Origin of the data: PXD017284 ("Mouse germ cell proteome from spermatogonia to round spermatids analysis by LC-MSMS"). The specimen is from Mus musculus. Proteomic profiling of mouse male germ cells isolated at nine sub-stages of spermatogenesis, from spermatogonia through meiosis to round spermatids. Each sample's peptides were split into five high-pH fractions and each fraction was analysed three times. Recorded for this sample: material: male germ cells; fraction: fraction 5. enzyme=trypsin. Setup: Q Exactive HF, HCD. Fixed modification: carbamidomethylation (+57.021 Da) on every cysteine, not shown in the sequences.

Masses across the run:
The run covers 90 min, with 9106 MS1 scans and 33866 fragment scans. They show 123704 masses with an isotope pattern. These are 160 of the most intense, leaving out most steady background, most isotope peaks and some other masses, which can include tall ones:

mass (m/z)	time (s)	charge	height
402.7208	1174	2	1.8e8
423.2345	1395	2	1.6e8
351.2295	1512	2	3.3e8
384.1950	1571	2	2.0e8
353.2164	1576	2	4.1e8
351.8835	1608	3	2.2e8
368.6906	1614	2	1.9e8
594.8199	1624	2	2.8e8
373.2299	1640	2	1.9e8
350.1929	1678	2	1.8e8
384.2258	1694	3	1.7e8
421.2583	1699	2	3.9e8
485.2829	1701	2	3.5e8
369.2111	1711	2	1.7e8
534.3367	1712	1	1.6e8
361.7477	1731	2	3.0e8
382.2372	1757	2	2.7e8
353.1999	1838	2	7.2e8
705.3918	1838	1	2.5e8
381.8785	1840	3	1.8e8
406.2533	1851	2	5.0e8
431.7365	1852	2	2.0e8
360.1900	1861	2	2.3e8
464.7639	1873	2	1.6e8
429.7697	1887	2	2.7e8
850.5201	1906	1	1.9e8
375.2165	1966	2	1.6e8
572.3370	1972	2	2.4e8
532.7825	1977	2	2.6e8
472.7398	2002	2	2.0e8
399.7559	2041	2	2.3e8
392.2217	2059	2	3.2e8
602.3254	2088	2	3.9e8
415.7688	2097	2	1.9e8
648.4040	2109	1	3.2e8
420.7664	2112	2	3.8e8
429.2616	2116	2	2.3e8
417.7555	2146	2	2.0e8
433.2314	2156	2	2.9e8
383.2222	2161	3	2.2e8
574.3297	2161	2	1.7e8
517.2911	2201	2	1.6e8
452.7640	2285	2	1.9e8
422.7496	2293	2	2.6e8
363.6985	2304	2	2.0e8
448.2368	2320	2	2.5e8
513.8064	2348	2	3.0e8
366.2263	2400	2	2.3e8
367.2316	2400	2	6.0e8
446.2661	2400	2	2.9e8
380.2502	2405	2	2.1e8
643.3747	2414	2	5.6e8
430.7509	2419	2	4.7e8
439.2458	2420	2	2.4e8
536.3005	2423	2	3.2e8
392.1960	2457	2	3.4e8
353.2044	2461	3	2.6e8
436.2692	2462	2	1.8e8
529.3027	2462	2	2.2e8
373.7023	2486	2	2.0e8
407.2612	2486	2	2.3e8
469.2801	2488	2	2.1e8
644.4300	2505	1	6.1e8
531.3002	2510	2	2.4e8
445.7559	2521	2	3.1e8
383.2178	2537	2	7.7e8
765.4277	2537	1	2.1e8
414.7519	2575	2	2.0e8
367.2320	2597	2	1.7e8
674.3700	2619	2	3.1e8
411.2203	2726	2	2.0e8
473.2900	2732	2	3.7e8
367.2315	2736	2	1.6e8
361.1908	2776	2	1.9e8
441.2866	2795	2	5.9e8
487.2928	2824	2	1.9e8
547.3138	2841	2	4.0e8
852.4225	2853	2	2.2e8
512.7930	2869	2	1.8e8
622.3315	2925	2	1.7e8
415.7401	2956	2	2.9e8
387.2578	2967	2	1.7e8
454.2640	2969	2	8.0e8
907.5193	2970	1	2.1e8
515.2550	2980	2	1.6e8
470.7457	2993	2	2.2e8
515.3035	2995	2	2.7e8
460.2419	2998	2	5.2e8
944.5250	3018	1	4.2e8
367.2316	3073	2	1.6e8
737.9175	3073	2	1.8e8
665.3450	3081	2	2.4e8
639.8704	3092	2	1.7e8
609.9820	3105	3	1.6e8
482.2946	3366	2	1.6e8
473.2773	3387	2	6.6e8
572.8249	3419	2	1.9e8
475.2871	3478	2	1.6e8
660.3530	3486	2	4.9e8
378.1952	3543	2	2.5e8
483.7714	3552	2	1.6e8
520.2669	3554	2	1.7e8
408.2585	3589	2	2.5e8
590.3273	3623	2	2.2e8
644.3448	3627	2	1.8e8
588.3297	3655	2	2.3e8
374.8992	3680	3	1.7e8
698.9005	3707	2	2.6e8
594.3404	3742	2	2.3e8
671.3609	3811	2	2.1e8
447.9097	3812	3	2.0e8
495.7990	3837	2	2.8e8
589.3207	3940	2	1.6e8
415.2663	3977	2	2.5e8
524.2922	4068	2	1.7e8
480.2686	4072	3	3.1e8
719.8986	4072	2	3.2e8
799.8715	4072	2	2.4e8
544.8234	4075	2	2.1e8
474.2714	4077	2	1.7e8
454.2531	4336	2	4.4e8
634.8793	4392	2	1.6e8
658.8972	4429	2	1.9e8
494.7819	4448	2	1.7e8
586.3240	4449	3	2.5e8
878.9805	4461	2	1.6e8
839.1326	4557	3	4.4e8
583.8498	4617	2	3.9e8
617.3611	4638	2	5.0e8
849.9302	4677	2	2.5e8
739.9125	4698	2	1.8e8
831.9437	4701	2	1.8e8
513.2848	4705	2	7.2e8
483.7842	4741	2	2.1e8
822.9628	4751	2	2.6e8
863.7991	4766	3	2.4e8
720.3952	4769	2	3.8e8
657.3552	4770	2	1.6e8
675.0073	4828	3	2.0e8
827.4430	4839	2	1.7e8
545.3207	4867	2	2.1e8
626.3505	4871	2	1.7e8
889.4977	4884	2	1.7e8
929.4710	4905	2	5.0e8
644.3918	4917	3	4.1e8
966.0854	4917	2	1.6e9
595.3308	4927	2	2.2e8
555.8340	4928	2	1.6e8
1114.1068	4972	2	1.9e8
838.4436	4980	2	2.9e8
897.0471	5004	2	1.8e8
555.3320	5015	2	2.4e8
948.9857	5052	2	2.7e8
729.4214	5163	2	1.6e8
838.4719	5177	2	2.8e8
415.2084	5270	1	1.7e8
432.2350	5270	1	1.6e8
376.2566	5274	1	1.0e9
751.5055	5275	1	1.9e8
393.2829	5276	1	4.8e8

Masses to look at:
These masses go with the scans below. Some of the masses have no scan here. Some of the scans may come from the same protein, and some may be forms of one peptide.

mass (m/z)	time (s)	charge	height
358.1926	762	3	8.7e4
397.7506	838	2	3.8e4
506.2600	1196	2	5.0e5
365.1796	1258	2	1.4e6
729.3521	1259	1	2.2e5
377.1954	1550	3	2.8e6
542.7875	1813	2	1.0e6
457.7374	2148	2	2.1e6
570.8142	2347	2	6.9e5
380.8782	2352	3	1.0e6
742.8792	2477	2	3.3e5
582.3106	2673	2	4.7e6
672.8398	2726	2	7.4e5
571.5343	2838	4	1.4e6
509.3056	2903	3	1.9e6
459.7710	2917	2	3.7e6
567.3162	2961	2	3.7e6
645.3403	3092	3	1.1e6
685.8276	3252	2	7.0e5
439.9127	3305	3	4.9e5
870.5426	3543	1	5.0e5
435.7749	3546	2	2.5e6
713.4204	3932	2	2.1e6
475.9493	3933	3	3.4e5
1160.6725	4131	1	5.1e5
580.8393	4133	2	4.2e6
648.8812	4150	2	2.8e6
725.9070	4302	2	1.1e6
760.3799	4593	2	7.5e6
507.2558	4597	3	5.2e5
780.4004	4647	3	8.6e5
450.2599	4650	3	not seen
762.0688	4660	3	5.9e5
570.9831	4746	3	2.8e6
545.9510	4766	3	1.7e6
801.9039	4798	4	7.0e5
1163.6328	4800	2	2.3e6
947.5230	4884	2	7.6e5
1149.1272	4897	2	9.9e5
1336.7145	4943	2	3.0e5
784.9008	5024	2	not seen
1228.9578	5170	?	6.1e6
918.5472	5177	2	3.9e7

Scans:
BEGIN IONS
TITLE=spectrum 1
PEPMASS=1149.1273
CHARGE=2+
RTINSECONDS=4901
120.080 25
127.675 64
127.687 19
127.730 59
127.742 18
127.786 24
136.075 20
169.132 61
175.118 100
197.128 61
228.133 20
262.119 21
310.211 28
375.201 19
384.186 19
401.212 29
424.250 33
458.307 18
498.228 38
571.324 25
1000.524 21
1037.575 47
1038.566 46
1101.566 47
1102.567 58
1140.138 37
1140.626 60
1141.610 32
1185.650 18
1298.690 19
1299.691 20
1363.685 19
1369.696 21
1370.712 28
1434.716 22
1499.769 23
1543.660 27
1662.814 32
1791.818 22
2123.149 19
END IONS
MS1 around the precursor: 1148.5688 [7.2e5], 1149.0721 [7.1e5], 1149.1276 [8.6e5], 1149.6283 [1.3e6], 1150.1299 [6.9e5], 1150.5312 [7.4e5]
Candidate sequences: not identified

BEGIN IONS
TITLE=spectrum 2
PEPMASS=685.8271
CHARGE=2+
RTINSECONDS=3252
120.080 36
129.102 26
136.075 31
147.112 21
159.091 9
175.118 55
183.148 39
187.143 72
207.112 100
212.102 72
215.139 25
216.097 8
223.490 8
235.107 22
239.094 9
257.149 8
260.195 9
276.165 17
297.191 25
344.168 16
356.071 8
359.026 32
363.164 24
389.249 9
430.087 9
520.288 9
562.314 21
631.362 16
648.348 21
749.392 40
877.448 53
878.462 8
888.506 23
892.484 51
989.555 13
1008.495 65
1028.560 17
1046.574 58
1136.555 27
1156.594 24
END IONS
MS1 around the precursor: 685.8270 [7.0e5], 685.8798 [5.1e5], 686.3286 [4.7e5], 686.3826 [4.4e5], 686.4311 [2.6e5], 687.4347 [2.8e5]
Candidate sequences: {"SFQMQTQMLTR": "very high"}
Source protein: Histone-lysine N-methyltransferase SETD1A (Setd1a, E9PYH6)
Explained peaks: 175.118 is y1, 276.165 is y2, 389.249 is y3, 520.288 is y4, 648.348 is y5, 749.392 is y6, 877.448 is y7, 1008.495 is y8, 1136.555 is y9, 235.107 is b2, 363.164 is b3, 207.112 is a2, 187.143 is internal LT-CO, 215.139 is internal LT, 120.080 is imm. F

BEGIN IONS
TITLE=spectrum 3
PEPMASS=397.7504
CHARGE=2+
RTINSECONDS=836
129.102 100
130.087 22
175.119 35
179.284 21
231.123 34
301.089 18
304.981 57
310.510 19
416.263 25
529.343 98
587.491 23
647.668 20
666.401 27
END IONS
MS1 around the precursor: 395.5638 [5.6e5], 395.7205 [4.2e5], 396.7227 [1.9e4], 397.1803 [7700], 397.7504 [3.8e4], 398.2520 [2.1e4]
Candidate sequences: {"KHLGLAR": "very high"}
Source protein: Histone-lysine N-methyltransferase SETD1A (Setd1a, E9PYH6)
Explained peaks: 175.119 is y1, 416.263 is y4, 529.343 is y5, 666.401 is y6

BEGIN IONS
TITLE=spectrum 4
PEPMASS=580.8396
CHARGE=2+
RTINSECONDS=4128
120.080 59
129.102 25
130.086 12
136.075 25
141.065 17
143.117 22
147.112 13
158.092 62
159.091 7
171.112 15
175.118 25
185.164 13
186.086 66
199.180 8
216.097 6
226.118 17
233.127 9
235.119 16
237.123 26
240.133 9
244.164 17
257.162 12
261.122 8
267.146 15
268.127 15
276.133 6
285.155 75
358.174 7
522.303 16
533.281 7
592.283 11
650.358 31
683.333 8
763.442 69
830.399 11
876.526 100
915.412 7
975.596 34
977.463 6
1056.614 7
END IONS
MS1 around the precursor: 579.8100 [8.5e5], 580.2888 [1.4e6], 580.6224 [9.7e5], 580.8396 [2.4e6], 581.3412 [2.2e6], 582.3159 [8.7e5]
Candidate sequences: {"NAVIIQSFIR": "very high"}
Source protein: Ubiquitin-protein ligase E3C (Ube3c, Q80U95)
Explained peaks: 175.118 is y1, 522.303 is y4, 650.358 is y5, 763.442 is y6, 876.526 is y7, 975.596 is y8, 186.086 is b2, 285.155 is b3, 267.146 is b3-H2O, 268.127 is b3-NH3, 158.092 is a2, 257.162 is a3, 143.117 is internal AV-CO, 171.112 is internal AV, 216.097 is internal QS, 120.080 is imm. F

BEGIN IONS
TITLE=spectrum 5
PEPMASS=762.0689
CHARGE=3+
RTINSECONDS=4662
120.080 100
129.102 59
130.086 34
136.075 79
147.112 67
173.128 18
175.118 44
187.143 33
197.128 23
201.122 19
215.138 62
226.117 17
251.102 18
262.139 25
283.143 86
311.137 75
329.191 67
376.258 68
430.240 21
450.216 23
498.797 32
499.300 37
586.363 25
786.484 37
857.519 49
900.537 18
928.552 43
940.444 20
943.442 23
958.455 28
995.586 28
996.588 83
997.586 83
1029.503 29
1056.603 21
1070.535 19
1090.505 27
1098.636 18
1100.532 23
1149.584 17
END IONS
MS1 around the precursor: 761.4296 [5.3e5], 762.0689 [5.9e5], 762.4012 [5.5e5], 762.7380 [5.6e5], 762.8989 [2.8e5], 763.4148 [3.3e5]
Candidate sequences: {"AVLHYTDSAAAQQAASLLQGLR": "high"}
Source protein: Methenyltetrahydrofolate synthase domain-containing protein (Mthfsd, Q3URQ7)
Explained peaks: 175.118 is y1, 586.363 is y5, 786.484 is y7, 857.519 is y8, 928.552 is y9, 1056.603 is y10, 958.455 is b9, 1029.503 is b10, 1100.532 is b11, 940.444 is b9-H2O, 136.075 is imm. Y

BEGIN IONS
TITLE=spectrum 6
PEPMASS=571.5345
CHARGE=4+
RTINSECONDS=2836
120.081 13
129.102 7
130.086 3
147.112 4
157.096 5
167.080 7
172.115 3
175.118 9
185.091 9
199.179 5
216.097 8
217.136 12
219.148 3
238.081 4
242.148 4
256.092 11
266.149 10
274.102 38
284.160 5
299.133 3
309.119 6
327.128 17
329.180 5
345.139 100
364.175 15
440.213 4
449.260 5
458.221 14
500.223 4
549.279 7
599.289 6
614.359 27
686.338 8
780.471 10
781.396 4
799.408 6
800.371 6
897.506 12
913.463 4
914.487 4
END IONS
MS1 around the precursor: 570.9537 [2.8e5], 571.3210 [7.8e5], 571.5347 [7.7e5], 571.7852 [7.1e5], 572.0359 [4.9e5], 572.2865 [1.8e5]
Candidate sequences: {"AGFSHVISPSQSTALNHSVGMR": "high"}
Source protein: DNA-dependent protein kinase catalytic subunit (Prkdc, P97313)
Explained peaks: 175.118 is y1, 549.279 is y5, 686.338 is y6, 913.463 is y8, 500.223 is b5, 599.289 is b6, 799.408 is b8, 781.396 is b8-H2O, 120.081 is imm. F

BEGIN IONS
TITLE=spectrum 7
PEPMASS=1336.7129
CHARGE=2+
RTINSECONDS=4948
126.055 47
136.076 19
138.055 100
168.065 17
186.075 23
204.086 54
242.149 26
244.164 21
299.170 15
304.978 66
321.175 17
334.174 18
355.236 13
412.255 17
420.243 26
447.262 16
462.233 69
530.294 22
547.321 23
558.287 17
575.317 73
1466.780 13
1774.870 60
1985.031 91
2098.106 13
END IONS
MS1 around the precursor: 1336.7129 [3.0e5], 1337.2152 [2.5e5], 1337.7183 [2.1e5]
Candidate sequences: {"YGIQILPLPVMGGQSQASDVVVVSSK": "high"}
Source protein: Protein OS-9 (Os9, Q8K2C7)
Explained peaks: 321.175 is y3, 420.243 is y4, 1985.031 is y20, 2098.106 is y21, 334.174 is b3, 462.233 is b4, 575.317 is b5, 558.287 is b5-NH3, 547.321 is a5, 242.149 is internal IQ, 299.170 is internal GIQ, 412.255 is internal GIQI, 136.076 is imm. Y

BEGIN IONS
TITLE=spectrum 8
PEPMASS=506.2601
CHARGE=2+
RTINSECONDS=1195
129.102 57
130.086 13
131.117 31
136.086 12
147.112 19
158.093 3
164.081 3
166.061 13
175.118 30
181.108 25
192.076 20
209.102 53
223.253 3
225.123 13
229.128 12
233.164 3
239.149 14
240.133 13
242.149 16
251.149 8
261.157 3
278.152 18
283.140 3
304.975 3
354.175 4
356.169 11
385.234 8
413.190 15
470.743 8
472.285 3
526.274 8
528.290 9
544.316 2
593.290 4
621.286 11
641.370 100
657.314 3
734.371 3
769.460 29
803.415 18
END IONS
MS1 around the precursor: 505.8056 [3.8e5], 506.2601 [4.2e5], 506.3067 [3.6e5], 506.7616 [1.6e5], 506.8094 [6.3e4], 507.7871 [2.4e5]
Candidate sequences: {"AHFQHLMK": "very high"}
Source protein: Microtubule-actin cross-linking factor 1, isoforms 1/2/3/4 (Macf1, Q9QXZ0)
Explained peaks: 147.112 is y1, 278.152 is y2, 528.290 is y4, 803.415 is y6, 470.743 is y7++, 209.102 is b2, 356.169 is b3, 621.286 is b5, 734.371 is b6, 129.102 is y1-H2O, 130.086 is y1-NH3, 181.108 is a2, 593.290 is a5, 413.190 is internal HFQ, 526.274 is internal FQHL

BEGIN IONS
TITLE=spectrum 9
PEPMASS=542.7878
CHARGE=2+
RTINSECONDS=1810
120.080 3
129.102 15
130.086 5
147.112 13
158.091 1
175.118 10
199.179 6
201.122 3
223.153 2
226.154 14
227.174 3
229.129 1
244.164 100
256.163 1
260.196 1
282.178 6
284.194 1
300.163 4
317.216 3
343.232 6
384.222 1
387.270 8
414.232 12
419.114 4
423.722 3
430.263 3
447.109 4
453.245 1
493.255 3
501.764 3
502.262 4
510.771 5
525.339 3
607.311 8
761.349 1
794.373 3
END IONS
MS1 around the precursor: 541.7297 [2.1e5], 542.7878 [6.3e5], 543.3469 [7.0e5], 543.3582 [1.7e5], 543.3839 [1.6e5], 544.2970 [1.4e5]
Candidate sequences: {"KSGRAEPDPK": "very low", "PSAKQAEPTR": "very low"}
Another sequence also explains some of the peaks.
Source protein: Glutamate receptor ionotropic, NMDA 1 (Grin1, P35438), if the peptide is right
Explained peaks for the leading candidate: 147.112 is y1, 244.164 is y2, 129.102 is y1-H2O, 130.086 is y1-NH3, 226.154 is y2-H2O

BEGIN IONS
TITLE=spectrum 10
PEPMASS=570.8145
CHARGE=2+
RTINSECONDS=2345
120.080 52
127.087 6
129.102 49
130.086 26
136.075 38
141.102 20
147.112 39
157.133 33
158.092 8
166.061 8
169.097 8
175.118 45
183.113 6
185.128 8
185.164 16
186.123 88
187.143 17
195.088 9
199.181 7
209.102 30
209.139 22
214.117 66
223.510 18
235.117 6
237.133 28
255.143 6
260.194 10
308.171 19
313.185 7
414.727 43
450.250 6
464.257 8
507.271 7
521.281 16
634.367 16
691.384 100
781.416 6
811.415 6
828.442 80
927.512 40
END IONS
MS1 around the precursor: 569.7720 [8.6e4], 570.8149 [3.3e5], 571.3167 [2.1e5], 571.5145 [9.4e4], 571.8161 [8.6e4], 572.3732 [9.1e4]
Candidate sequences: {"NVVHGLAQFR": "very high"}
Source protein: DENN domain-containing protein 4C (Dennd4c, A6H8H2)
Explained peaks: 175.118 is y1, 521.281 is y4, 634.367 is y5, 828.442 is y7, 414.727 is y7++, 927.512 is y8, 464.257 is y8++, 214.117 is b2, 313.185 is b3, 450.250 is b4, 507.271 is b5, 691.384 is b7, 158.092 is y1-NH3, 811.415 is y7-NH3, 186.123 is a2, 157.133 is internal LA-CO, 185.128 is internal LA, 195.088 is internal HG, 209.139 is internal VH-CO, 237.133 is internal VH, 308.171 is internal HGL, 120.080 is imm. F

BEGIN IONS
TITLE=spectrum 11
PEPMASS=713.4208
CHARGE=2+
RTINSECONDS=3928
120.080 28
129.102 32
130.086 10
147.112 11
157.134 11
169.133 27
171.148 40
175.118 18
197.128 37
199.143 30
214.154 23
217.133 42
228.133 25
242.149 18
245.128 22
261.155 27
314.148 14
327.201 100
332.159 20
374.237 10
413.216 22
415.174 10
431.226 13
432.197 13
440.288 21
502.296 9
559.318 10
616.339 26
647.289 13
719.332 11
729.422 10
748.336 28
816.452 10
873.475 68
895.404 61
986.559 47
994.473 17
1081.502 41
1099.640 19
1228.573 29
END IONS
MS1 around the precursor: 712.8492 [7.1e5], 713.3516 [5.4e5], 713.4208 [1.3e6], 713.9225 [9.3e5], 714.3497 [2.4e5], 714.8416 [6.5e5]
Candidate sequences: {"VVQILGSLGGQINK": "very high"}
Source protein: DNA-dependent protein kinase catalytic subunit (Prkdc, P97313)
Explained peaks: 147.112 is y1, 261.155 is y2, 374.237 is y3, 502.296 is y4, 559.318 is y5, 616.339 is y6, 729.422 is y7, 816.452 is y8, 873.475 is y9, 986.559 is y10, 1099.640 is y11, 199.143 is b2, 327.201 is b3, 440.288 is b4, 129.102 is y1-H2O, 130.086 is y1-NH3, 171.148 is a2, 214.154 is internal QI-CO, 228.133 is internal VQ, 242.149 is internal QI

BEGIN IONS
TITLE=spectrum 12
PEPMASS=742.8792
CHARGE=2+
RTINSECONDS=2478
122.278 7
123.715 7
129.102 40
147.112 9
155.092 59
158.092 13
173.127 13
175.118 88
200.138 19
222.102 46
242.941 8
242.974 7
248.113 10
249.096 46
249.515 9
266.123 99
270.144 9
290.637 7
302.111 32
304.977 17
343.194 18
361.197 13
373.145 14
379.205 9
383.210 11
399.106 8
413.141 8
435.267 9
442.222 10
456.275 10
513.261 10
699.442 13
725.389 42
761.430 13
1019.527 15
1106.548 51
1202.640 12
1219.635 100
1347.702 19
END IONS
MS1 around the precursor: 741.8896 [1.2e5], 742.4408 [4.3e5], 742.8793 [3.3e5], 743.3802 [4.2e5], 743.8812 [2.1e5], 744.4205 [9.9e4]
Candidate sequences: {"HQLSGNSPAGTLFR": "very high"}
Source protein: DNA polymerase zeta catalytic subunit (Rev3l, Q61493)
Explained peaks: 175.118 is y1, 435.267 is y3, 761.430 is y7, 1019.527 is y10, 1106.548 is y11, 1219.635 is y12, 1347.702 is y13, 266.123 is b2, 379.205 is b3, 158.092 is y1-NH3, 248.113 is b2-H2O, 249.096 is b2-NH3, 361.197 is b3-H2O, 343.194 is internal AGTL

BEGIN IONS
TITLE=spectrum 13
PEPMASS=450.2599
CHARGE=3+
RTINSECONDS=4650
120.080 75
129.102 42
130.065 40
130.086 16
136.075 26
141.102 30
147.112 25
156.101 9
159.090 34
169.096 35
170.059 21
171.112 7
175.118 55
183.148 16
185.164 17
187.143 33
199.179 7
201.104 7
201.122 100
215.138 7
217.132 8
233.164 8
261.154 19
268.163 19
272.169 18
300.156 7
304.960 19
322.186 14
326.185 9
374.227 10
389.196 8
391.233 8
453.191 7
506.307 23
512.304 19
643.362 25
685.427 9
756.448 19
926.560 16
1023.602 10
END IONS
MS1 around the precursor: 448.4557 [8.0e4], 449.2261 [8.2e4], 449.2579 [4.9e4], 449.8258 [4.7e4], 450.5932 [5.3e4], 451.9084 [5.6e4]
Candidate sequences: {"DIPPAVLHAFLR": "very high"}
Source protein: Up-regulator of cell proliferation (Urgcp, Q5NCI0)
Explained peaks: 175.118 is y1, 506.307 is y4, 643.362 is y5, 322.186 is y5++, 756.448 is y6, 926.560 is y8, 1023.602 is y9, 512.304 is y9++, 201.122 is a2, 141.102 is internal PA-CO, 169.096 is internal PA, 171.112 is internal AV, 268.163 is internal PAV, 120.080 is imm. F

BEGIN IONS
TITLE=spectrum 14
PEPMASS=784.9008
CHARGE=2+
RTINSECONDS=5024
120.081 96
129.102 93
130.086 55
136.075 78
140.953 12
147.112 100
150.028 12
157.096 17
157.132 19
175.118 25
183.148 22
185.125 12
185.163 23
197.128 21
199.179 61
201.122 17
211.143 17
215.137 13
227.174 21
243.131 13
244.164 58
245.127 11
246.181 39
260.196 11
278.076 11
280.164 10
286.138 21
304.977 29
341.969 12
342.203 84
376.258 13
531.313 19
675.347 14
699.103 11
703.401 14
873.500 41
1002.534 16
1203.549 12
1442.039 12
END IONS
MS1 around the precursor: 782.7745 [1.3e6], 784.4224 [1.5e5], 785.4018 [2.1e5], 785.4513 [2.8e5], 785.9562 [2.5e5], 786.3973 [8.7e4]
Candidate sequences: unidentified

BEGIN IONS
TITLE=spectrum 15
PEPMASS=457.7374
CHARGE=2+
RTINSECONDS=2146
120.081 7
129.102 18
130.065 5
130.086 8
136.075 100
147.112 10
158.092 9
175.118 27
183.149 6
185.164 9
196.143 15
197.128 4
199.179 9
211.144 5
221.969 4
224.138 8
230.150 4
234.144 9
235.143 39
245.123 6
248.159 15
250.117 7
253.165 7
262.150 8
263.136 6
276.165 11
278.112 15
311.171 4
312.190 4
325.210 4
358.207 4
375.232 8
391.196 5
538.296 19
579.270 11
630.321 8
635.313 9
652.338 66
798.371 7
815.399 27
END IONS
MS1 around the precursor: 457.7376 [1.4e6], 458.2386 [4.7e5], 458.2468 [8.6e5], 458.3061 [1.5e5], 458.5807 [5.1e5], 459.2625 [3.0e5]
Candidate sequences: {"VYNYLSR": "very high"}
Source protein: E3 SUMO-protein ligase ZNF451 (Znf451, Q8C0P7)
Explained peaks: 175.118 is y1, 262.150 is y2, 375.232 is y3, 538.296 is y4, 652.338 is y5, 815.399 is y6, 263.136 is b2, 158.092 is y1-NH3, 245.123 is y2-NH3, 358.207 is y3-NH3, 798.371 is y6-NH3, 635.313 is b5-H2O, 235.143 is a2, 250.117 is internal YN-CO, 278.112 is internal YN, 391.196 is internal NYL, 136.075 is imm. Y

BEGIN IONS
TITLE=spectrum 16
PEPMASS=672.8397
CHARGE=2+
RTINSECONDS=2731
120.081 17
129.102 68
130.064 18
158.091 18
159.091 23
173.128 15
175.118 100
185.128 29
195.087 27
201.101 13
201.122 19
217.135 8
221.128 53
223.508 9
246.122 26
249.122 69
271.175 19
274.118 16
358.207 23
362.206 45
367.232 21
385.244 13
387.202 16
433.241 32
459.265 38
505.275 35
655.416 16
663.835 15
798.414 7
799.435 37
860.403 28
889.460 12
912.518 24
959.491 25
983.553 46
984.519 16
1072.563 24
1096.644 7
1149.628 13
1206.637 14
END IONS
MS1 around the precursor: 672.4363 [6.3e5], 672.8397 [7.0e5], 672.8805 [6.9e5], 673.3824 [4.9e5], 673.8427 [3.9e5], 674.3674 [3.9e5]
Candidate sequences: {"ISQRPSEWWR": "moderate"}
Source protein: Centromere protein C (Cenpc, P49452), if the peptide is right
Explained peaks: 175.118 is y1, 860.403 is y6, 201.122 is b2, 798.414 is b7, 158.091 is y1-NH3, 173.128 is a2, 663.835 is precursor-H2O++, 159.091 is imm. W

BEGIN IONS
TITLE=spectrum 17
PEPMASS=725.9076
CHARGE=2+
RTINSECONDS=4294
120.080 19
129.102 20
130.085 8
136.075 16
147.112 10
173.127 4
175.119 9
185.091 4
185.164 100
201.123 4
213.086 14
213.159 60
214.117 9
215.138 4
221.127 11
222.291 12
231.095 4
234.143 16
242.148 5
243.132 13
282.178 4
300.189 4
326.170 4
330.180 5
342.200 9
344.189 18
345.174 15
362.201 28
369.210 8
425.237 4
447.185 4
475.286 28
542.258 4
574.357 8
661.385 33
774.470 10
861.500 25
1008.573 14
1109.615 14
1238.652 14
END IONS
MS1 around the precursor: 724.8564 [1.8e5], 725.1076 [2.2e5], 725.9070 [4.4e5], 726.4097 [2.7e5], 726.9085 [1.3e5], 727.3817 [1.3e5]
Candidate sequences: {"VLETFSISVIQSK": "very high"}
Source protein: Protein zyg-11 homolog A (Zyg11a, A2BFL2)
Explained peaks: 147.112 is y1, 234.143 is y2, 362.201 is y3, 475.286 is y4, 574.357 is y5, 661.385 is y6, 774.470 is y7, 861.500 is y8, 1008.573 is y9, 1109.615 is y10, 1238.652 is y11, 213.159 is b2, 342.200 is b3, 129.102 is y1-H2O, 130.085 is y1-NH3, 344.189 is y3-H2O, 345.174 is y3-NH3, 425.237 is b4-H2O, 185.164 is a2, 173.127 is internal SI-CO, 201.123 is internal SI, 213.086 is internal ET-H2O, 215.138 is internal LE-CO, 231.095 is internal ET, 242.148 is internal IQ, 243.132 is internal LE, 282.178 is internal ISV-H2O, 300.189 is internal ISV, 120.080 is imm. F

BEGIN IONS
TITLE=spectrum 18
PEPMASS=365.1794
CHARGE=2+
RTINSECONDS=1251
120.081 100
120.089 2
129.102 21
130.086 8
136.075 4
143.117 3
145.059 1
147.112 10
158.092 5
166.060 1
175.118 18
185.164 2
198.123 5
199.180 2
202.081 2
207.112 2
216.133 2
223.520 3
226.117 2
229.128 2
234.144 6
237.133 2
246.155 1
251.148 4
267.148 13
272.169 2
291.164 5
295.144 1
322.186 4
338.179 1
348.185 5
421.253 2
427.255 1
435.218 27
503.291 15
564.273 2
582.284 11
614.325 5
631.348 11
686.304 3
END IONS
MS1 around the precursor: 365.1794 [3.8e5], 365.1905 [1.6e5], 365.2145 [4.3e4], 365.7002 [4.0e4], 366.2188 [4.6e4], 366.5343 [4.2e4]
Candidate sequences: {"FFSGGSK": "very high"}
Source protein: Centromere protein C (Cenpc, P49452)
Explained peaks: 147.112 is y1, 234.144 is y2, 291.164 is y3, 348.185 is y4, 435.218 is y5, 582.284 is y6, 295.144 is b2, 129.102 is y1-H2O, 130.086 is y1-NH3, 216.133 is y2-H2O, 564.273 is y6-H2O, 267.148 is a2, 145.059 is internal SG, 202.081 is internal SGG, 120.081 is imm. F

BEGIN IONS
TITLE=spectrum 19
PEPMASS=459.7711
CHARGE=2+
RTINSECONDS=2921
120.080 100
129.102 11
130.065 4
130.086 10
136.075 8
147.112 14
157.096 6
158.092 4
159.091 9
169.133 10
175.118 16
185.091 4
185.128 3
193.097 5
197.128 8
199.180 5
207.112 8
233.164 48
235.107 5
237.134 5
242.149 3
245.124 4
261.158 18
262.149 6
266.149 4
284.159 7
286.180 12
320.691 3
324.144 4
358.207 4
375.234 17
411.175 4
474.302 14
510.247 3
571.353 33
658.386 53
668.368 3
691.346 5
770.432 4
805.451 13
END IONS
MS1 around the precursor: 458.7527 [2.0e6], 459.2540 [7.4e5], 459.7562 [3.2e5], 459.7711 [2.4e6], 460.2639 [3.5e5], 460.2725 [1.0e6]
Candidate sequences: {"LFSPVISR": "very high"}
Source protein: DENN domain-containing protein 4C (Dennd4c, A6H8H2)
Explained peaks: 175.118 is y1, 262.149 is y2, 375.234 is y3, 474.302 is y4, 571.353 is y5, 286.180 is y5++, 658.386 is y6, 805.451 is y7, 261.158 is b2, 158.092 is y1-NH3, 245.124 is y2-NH3, 358.207 is y3-NH3, 320.691 is y6-H2O++, 233.164 is a2, 157.096 is internal SP-CO, 169.133 is internal PV-CO, 185.091 is internal SP, 197.128 is internal PV, 207.112 is internal FS-CO, 235.107 is internal FS, 266.149 is internal SPV-H2O, 284.159 is internal SPV, 120.080 is imm. F

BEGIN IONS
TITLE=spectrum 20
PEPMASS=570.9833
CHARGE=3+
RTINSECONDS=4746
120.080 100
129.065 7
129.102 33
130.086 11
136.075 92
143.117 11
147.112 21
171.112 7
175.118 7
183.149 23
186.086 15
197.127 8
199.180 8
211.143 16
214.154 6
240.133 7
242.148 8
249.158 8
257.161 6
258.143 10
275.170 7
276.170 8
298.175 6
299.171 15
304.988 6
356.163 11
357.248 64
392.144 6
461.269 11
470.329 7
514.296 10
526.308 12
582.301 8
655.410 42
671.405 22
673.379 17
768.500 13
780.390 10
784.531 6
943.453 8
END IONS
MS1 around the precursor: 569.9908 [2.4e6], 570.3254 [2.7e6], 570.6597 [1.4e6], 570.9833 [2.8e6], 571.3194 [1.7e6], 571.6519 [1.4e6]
Candidate sequences: {"FKLDEFYIGQIPLK": "very high"}
Source protein: Histone-lysine N-methyltransferase SETD1A (Setd1a, E9PYH6)
Explained peaks: 147.112 is y1, 357.248 is y3, 470.329 is y4, 655.410 is y6, 768.500 is y7, 276.170 is b2, 780.390 is b6, 943.453 is b7, 129.102 is y1-H2O, 130.086 is y1-NH3, 143.117 is internal IG-CO, 171.112 is internal IG, 183.149 is internal IP-CO, 186.086 is internal GQ, 211.143 is internal IP, 214.154 is internal QI-CO, 242.148 is internal QI, 299.171 is internal IGQ, 392.144 is internal DEF, 120.080 is imm. F, 136.075 is imm. Y

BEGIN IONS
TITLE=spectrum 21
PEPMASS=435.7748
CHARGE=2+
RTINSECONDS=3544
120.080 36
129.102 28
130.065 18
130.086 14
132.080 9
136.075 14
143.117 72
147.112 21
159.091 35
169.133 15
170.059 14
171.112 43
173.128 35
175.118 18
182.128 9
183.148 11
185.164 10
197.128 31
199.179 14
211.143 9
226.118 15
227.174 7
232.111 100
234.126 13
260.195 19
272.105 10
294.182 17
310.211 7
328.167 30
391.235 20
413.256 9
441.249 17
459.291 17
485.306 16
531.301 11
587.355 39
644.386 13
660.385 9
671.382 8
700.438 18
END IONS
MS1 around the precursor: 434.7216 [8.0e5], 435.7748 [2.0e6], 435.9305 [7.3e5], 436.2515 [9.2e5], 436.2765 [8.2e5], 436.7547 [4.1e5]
Candidate sequences: {"AVLPVMLK": "very high"}
Source protein: Protein zyg-11 homolog A (Zyg11a, A2BFL2)
Explained peaks: 147.112 is y1, 260.195 is y2, 391.235 is y3, 587.355 is y5, 294.182 is y5++, 700.438 is y6, 171.112 is b2, 129.102 is y1-H2O, 130.086 is y1-NH3, 143.117 is a2, 310.211 is internal VLP, 328.167 is internal PVM, 441.249 is internal LPVM

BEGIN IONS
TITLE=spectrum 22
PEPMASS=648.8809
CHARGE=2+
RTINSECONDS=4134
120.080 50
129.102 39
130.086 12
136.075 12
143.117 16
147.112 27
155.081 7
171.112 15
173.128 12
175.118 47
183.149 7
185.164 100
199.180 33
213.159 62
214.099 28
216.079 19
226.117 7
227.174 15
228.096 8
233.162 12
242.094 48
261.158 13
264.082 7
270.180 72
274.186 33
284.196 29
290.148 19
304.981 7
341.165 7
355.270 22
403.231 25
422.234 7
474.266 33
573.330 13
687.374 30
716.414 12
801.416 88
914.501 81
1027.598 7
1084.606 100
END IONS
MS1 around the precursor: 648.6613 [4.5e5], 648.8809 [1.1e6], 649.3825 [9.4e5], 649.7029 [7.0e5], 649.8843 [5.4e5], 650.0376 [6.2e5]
Candidate sequences: {"VLGLLNNVAEVR": "very high"}
Source protein: Protein zyg-11 homolog A (Zyg11a, A2BFL2)
Explained peaks: 175.118 is y1, 274.186 is y2, 403.231 is y3, 474.266 is y4, 573.330 is y5, 687.374 is y6, 801.416 is y7, 914.501 is y8, 1084.606 is y10, 213.159 is b2, 270.180 is b3, 185.164 is a2, 143.117 is internal LG-CO, 171.112 is internal LG, 199.180 is internal LL-CO, 227.174 is internal LL, 284.196 is internal LGL

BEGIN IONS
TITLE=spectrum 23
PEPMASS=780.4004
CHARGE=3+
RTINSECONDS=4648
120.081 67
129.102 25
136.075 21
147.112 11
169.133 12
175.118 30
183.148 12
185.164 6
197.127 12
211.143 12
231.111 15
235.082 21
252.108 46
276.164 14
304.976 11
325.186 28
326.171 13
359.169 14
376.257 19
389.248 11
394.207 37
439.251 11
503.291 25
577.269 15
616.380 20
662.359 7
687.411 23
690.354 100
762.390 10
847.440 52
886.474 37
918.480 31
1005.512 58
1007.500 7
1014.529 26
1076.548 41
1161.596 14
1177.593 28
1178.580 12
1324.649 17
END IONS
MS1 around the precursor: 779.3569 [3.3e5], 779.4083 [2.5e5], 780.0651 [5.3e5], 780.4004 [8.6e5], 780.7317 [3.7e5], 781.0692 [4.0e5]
Candidate sequences: {"NHPLDLPVQFTASACALNLTR picked at isotope +1": "very high"}
Source protein: Protein zyg-11 homolog A (Zyg11a, A2BFL2)
Explained peaks: 175.118 is y1, 276.164 is y2, 389.248 is y3, 503.291 is y4, 616.380 is y5, 687.411 is y6, 847.440 is y7, 918.480 is y8, 1005.512 is y9, 1076.548 is y10, 1177.593 is y11, 1324.649 is y12, 252.108 is b2, 577.269 is b5, 690.354 is b6, 394.207 is b7++, 886.474 is b8, 1014.529 is b9, 1161.596 is b10, 235.082 is b2-NH3, 662.359 is a6, 169.133 is internal PV-CO, 183.148 is internal PL-CO, 197.127 is internal PV, 211.143 is internal PL, 325.186 is internal PVQ, 326.171 is internal PLD, 439.251 is internal PLDL, 120.081 is imm. F

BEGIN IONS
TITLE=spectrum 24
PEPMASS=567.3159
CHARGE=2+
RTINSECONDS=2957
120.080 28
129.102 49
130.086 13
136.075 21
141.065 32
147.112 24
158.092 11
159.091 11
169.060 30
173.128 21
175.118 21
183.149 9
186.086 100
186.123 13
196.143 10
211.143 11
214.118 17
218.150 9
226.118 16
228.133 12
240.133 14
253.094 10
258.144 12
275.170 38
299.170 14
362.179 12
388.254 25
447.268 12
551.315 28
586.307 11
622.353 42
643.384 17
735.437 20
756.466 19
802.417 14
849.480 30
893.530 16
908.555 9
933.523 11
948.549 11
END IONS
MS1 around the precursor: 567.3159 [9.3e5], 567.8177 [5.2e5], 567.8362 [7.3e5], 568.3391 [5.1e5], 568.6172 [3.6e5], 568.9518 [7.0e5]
Candidate sequences: {"ANVNLAYLGAK": "very high"}
Source protein: RNA-binding protein 38 (Rbm38, Q62176) (or a close relative)
Explained peaks: 147.112 is y1, 218.150 is y2, 275.170 is y3, 388.254 is y4, 551.315 is y5, 622.353 is y6, 735.437 is y7, 849.480 is y8, 948.549 is y9, 186.086 is b2, 129.102 is y1-H2O, 130.086 is y1-NH3, 258.144 is y3-NH3, 169.060 is b2-NH3, 158.092 is a2, 186.123 is internal NV-CO, 214.118 is internal NV, 228.133 is internal NL, 299.170 is internal NLA, 136.075 is imm. Y

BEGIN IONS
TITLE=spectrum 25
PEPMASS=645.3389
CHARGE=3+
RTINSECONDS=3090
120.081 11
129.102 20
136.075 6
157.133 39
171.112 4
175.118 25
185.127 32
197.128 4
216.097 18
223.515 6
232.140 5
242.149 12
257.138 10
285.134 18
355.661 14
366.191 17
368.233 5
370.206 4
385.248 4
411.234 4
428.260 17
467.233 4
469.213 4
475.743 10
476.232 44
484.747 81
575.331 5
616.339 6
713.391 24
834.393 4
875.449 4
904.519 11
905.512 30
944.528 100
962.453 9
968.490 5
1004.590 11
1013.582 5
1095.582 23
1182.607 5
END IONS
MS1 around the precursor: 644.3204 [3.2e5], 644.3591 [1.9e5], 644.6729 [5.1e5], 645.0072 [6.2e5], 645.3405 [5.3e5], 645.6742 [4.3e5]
Candidate sequences: {"AIVSPFHSPPSTPSSPGIR": "high"}
Source protein: CapZ-interacting protein (Rcsd1, Q3UZA1)
Explained peaks: 175.118 is y1, 616.339 is y6, 713.391 is y7, 1095.582 is y11, 1182.607 is y12, 875.449 is y17++, 185.127 is b2, 157.133 is a2, 120.081 is imm. F

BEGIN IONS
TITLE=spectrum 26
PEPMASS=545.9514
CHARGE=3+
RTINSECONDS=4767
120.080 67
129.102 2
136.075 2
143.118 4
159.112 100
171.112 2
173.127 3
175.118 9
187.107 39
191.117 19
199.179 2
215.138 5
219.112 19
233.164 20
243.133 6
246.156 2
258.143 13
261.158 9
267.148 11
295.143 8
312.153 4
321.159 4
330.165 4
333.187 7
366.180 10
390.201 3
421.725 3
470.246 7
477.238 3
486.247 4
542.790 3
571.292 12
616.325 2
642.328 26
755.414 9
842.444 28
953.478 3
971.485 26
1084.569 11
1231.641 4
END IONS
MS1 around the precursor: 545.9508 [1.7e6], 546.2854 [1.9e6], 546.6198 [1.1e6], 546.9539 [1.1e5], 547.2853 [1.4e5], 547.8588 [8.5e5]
Candidate sequences: {"SVAFFLESIATHSAR": "very high"}
Source protein: DNA-dependent protein kinase catalytic subunit (Prkdc, P97313)
Explained peaks: 175.118 is y1, 246.156 is y2, 333.187 is y3, 470.246 is y4, 571.292 is y5, 642.328 is y6, 755.414 is y7, 842.444 is y8, 421.725 is y8++, 971.485 is y9, 486.247 is y9++, 1084.569 is y10, 542.790 is y10++, 1231.641 is y11, 616.325 is y11++, 187.107 is b2, 258.143 is b3, 953.478 is y9-H2O, 477.238 is y9-H2O++, 159.112 is a2, 143.118 is internal VA-CO, 171.112 is internal VA, 191.117 is internal AF-CO, 215.138 is internal LE-CO, 219.112 is internal AF, 233.164 is internal FL-CO, 243.133 is internal LE, 261.158 is internal FL, 267.148 is internal FF-CO, 295.143 is internal FF, 312.153 is internal LES-H2O, 330.165 is internal LES, 366.180 is internal AFF, 390.201 is internal FLE, 120.080 is imm. F

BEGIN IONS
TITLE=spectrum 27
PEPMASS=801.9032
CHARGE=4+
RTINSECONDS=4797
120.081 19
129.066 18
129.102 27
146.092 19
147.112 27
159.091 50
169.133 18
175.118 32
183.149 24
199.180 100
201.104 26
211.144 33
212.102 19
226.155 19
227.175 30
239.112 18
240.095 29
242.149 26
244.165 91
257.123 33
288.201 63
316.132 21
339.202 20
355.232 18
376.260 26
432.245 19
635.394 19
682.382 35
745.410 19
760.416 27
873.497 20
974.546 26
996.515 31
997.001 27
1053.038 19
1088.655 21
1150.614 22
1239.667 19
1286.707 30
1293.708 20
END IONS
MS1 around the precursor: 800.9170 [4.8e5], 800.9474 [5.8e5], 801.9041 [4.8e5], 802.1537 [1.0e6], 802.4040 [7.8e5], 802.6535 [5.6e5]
Candidate sequences: {"LLQQTSGADWLNDTHWVQHTITNLSTPK": "high"}
Source protein: Histone-lysine N-methyltransferase SETD1A (Setd1a, E9PYH6)
Explained peaks: 147.112 is y1, 244.165 is y2, 432.245 is y4, 760.416 is y7, 873.497 is y8, 974.546 is y9, 1239.667 is y11, 1053.038 is y18++, 227.175 is b2, 355.232 is b3, 129.102 is y1-H2O, 226.155 is y2-H2O, 199.180 is a2, 129.066 is internal GA, 239.112 is internal TH, 242.149 is internal LQ, 257.123 is internal QQ, 159.091 is imm. W

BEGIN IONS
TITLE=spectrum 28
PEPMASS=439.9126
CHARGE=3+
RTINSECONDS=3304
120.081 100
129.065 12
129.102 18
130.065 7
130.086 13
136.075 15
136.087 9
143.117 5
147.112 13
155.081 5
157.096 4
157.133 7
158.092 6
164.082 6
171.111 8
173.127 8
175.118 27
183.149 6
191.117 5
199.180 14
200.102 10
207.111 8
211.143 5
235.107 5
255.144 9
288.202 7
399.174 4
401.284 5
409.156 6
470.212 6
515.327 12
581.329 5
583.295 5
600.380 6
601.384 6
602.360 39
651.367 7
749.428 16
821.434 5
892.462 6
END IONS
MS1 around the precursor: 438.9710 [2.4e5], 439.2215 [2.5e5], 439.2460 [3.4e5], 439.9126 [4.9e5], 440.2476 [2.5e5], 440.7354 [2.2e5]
Candidate sequences: {"LGAALAFNHIYK": "high"}
Source protein: DNA-dependent protein kinase catalytic subunit (Prkdc, P97313)
Explained peaks: 147.112 is y1, 821.434 is y6, 892.462 is y7, 171.111 is b2, 129.102 is y1-H2O, 130.086 is y1-NH3, 143.117 is a2, 200.102 is internal GAA, 399.174 is internal FNH, 470.212 is internal AFNH, 120.081 is imm. F, 136.075 is imm. Y

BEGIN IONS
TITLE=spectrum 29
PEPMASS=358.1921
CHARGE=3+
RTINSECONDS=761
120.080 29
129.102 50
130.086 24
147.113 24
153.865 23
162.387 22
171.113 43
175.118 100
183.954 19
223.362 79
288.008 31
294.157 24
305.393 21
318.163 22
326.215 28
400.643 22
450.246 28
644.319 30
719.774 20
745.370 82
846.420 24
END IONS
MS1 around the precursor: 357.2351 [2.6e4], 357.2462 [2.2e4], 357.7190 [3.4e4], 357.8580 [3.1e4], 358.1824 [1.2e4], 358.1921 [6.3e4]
Candidate sequences: {"KPTTGHFQR picked at isotope +1": "very high"}
Source protein: DNA-dependent protein kinase catalytic subunit (Prkdc, P97313)
Explained peaks: 175.118 is y1, 450.246 is y3, 294.157 is y4++, 644.319 is y5, 745.370 is y6, 846.420 is y7, 120.080 is imm. F

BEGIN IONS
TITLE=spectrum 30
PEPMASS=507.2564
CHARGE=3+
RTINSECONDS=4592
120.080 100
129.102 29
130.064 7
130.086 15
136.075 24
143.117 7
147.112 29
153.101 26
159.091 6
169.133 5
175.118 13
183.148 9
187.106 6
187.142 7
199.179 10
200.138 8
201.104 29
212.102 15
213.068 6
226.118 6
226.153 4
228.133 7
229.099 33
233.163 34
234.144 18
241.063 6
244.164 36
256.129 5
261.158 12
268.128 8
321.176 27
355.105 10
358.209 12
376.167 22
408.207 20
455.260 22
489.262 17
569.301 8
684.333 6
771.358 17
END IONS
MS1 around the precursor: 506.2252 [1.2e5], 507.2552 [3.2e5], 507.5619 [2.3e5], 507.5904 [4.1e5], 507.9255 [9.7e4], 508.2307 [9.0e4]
Candidate sequences: {"FLPMFLSDNPNPK": "very high"}
Source protein: NPC intracellular cholesterol transporter 1 (Npc1, O35604)
Explained peaks: 147.112 is y1, 244.164 is y2, 455.260 is y4, 228.133 is y4++, 569.301 is y5, 684.333 is y6, 771.358 is y7, 261.158 is b2, 358.209 is b3, 129.102 is y1-H2O, 130.086 is y1-NH3, 226.153 is y2-H2O, 233.163 is a2, 201.104 is internal PM-CO, 212.102 is internal NP, 229.099 is internal PM, 376.167 is internal PMF, 120.080 is imm. F

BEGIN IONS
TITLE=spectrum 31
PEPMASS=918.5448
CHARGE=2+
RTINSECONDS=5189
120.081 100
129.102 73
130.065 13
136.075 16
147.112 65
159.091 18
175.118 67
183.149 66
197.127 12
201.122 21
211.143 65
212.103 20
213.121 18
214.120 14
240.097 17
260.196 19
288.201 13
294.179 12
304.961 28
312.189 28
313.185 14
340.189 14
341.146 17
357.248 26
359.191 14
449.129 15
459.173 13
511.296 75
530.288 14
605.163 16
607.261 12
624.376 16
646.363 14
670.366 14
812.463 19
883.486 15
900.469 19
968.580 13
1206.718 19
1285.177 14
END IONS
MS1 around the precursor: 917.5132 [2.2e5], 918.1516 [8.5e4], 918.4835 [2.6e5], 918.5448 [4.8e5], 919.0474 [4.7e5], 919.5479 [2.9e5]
Candidate sequences: unidentified

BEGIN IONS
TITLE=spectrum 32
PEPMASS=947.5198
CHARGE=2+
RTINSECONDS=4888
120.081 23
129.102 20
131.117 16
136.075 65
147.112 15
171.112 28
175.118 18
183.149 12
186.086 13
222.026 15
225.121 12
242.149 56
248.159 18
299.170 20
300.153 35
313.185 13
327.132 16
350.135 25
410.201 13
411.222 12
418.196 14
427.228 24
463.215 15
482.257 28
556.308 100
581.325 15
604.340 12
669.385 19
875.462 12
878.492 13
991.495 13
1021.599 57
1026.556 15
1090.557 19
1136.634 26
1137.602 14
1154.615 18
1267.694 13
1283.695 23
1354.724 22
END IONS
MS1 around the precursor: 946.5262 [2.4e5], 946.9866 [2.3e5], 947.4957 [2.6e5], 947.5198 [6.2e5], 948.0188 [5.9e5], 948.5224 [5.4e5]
Candidate sequences: {"LQANLAFDPAALLPGASPK": "very high"}
Source protein: CapZ-interacting protein (Rcsd1, Q3UZA1)
Explained peaks: 147.112 is y1, 556.308 is y6, 669.385 is y7, 1021.599 is y11, 1136.634 is y12, 1283.695 is y13, 1354.724 is y14, 242.149 is b2, 313.185 is b3, 427.228 is b4, 129.102 is y1-H2O, 225.121 is b2-NH3, 410.201 is b4-NH3, 186.086 is internal AN, 299.170 is internal ANL, 120.081 is imm. F

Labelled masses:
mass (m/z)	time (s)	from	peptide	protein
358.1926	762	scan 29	KPTTGHFQR picked at isotope +1	Prkdc
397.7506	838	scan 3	KHLGLAR	Setd1a
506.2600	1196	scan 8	AHFQHLMK	Macf1
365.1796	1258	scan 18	FFSGGSK	Cenpc
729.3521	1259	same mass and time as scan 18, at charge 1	FFSGGSK	Cenpc
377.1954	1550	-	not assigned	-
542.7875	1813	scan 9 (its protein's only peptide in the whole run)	KSGRAEPDPK (only a guess)	Grin1, if the peptide is right (rests on one peptide)
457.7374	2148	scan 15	VYNYLSR	Znf451
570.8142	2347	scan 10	NVVHGLAQFR	Dennd4c
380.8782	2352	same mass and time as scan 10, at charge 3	NVVHGLAQFR	Dennd4c
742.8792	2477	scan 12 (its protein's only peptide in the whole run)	HQLSGNSPAGTLFR	Rev3l (rests on one peptide)
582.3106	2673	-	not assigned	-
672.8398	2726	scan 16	ISQRPSEWWR (uncertain)	Cenpc, if the peptide is right
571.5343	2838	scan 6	AGFSHVISPSQSTALNHSVGMR	Prkdc
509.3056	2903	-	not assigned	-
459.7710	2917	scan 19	LFSPVISR	Dennd4c
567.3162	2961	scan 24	ANVNLAYLGAK	Rbm38 (or a close relative)
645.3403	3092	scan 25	AIVSPFHSPPSTPSSPGIR	Rcsd1
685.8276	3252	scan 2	SFQMQTQMLTR	Setd1a
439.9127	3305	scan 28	LGAALAFNHIYK	Prkdc
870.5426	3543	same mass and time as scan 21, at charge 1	AVLPVMLK	Zyg11a
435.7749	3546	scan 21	AVLPVMLK	Zyg11a
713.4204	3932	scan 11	VVQILGSLGGQINK	Prkdc
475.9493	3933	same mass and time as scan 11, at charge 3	VVQILGSLGGQINK	Prkdc
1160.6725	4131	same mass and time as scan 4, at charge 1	NAVIIQSFIR	Ube3c
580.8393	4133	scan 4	NAVIIQSFIR	Ube3c
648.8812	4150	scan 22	VLGLLNNVAEVR	Zyg11a
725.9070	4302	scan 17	VLETFSISVIQSK	Zyg11a
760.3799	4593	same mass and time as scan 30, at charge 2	FLPMFLSDNPNPK	Npc1
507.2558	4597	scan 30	FLPMFLSDNPNPK	Npc1
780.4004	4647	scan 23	NHPLDLPVQFTASACALNLTR picked at isotope +1	Zyg11a
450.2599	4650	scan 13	DIPPAVLHAFLR	Urgcp
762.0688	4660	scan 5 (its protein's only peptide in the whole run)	AVLHYTDSAAAQQAASLLQGLR	Mthfsd (rests on one peptide)
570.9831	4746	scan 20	FKLDEFYIGQIPLK	Setd1a
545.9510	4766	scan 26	SVAFFLESIATHSAR	Prkdc
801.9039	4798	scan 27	LLQQTSGADWLNDTHWVQHTITNLSTPK	Setd1a
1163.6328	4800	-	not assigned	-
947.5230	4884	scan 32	LQANLAFDPAALLPGASPK	Rcsd1
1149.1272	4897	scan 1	not assigned	-
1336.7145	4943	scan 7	YGIQILPLPVMGGQSQASDVVVVSSK	Os9
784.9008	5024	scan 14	not assigned	-
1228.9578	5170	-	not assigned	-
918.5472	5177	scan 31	not assigned	-

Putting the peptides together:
- Scans 2, 3, 20 and 27: 4 peptides of Histone-lysine N-methyltransferase SETD1A (Setd1a, E9PYH6). These scans cover residues 81-94, 133-139, 694-704 and 1459-1486 of its 1716 residues.
- Scans 6, 11, 26, 28 and 29: 5 peptides of DNA-dependent protein kinase catalytic subunit (Prkdc, P97313). These scans cover residues 854-867, 1073-1084, 1292-1306, 1459-1480 and 2057-2065 of its 4128 residues.
- Scans 10 and 19: 2 peptides of DENN domain-containing protein 4C (Dennd4c, A6H8H2). These scans cover residues 885-894 and 1219-1226 of its 1906 residues.
- Scans 17, 21, 22 and 23: 4 peptides of Protein zyg-11 homolog A (Zyg11a, A2BFL2). These scans cover residues 295-302, 310-330 and 486-510 of its 627 residues.
- Scans 25 and 32: 2 peptides of CapZ-interacting protein (Rcsd1, Q3UZA1). These scans cover residues 89-107 and 113-131 of its 412 residues.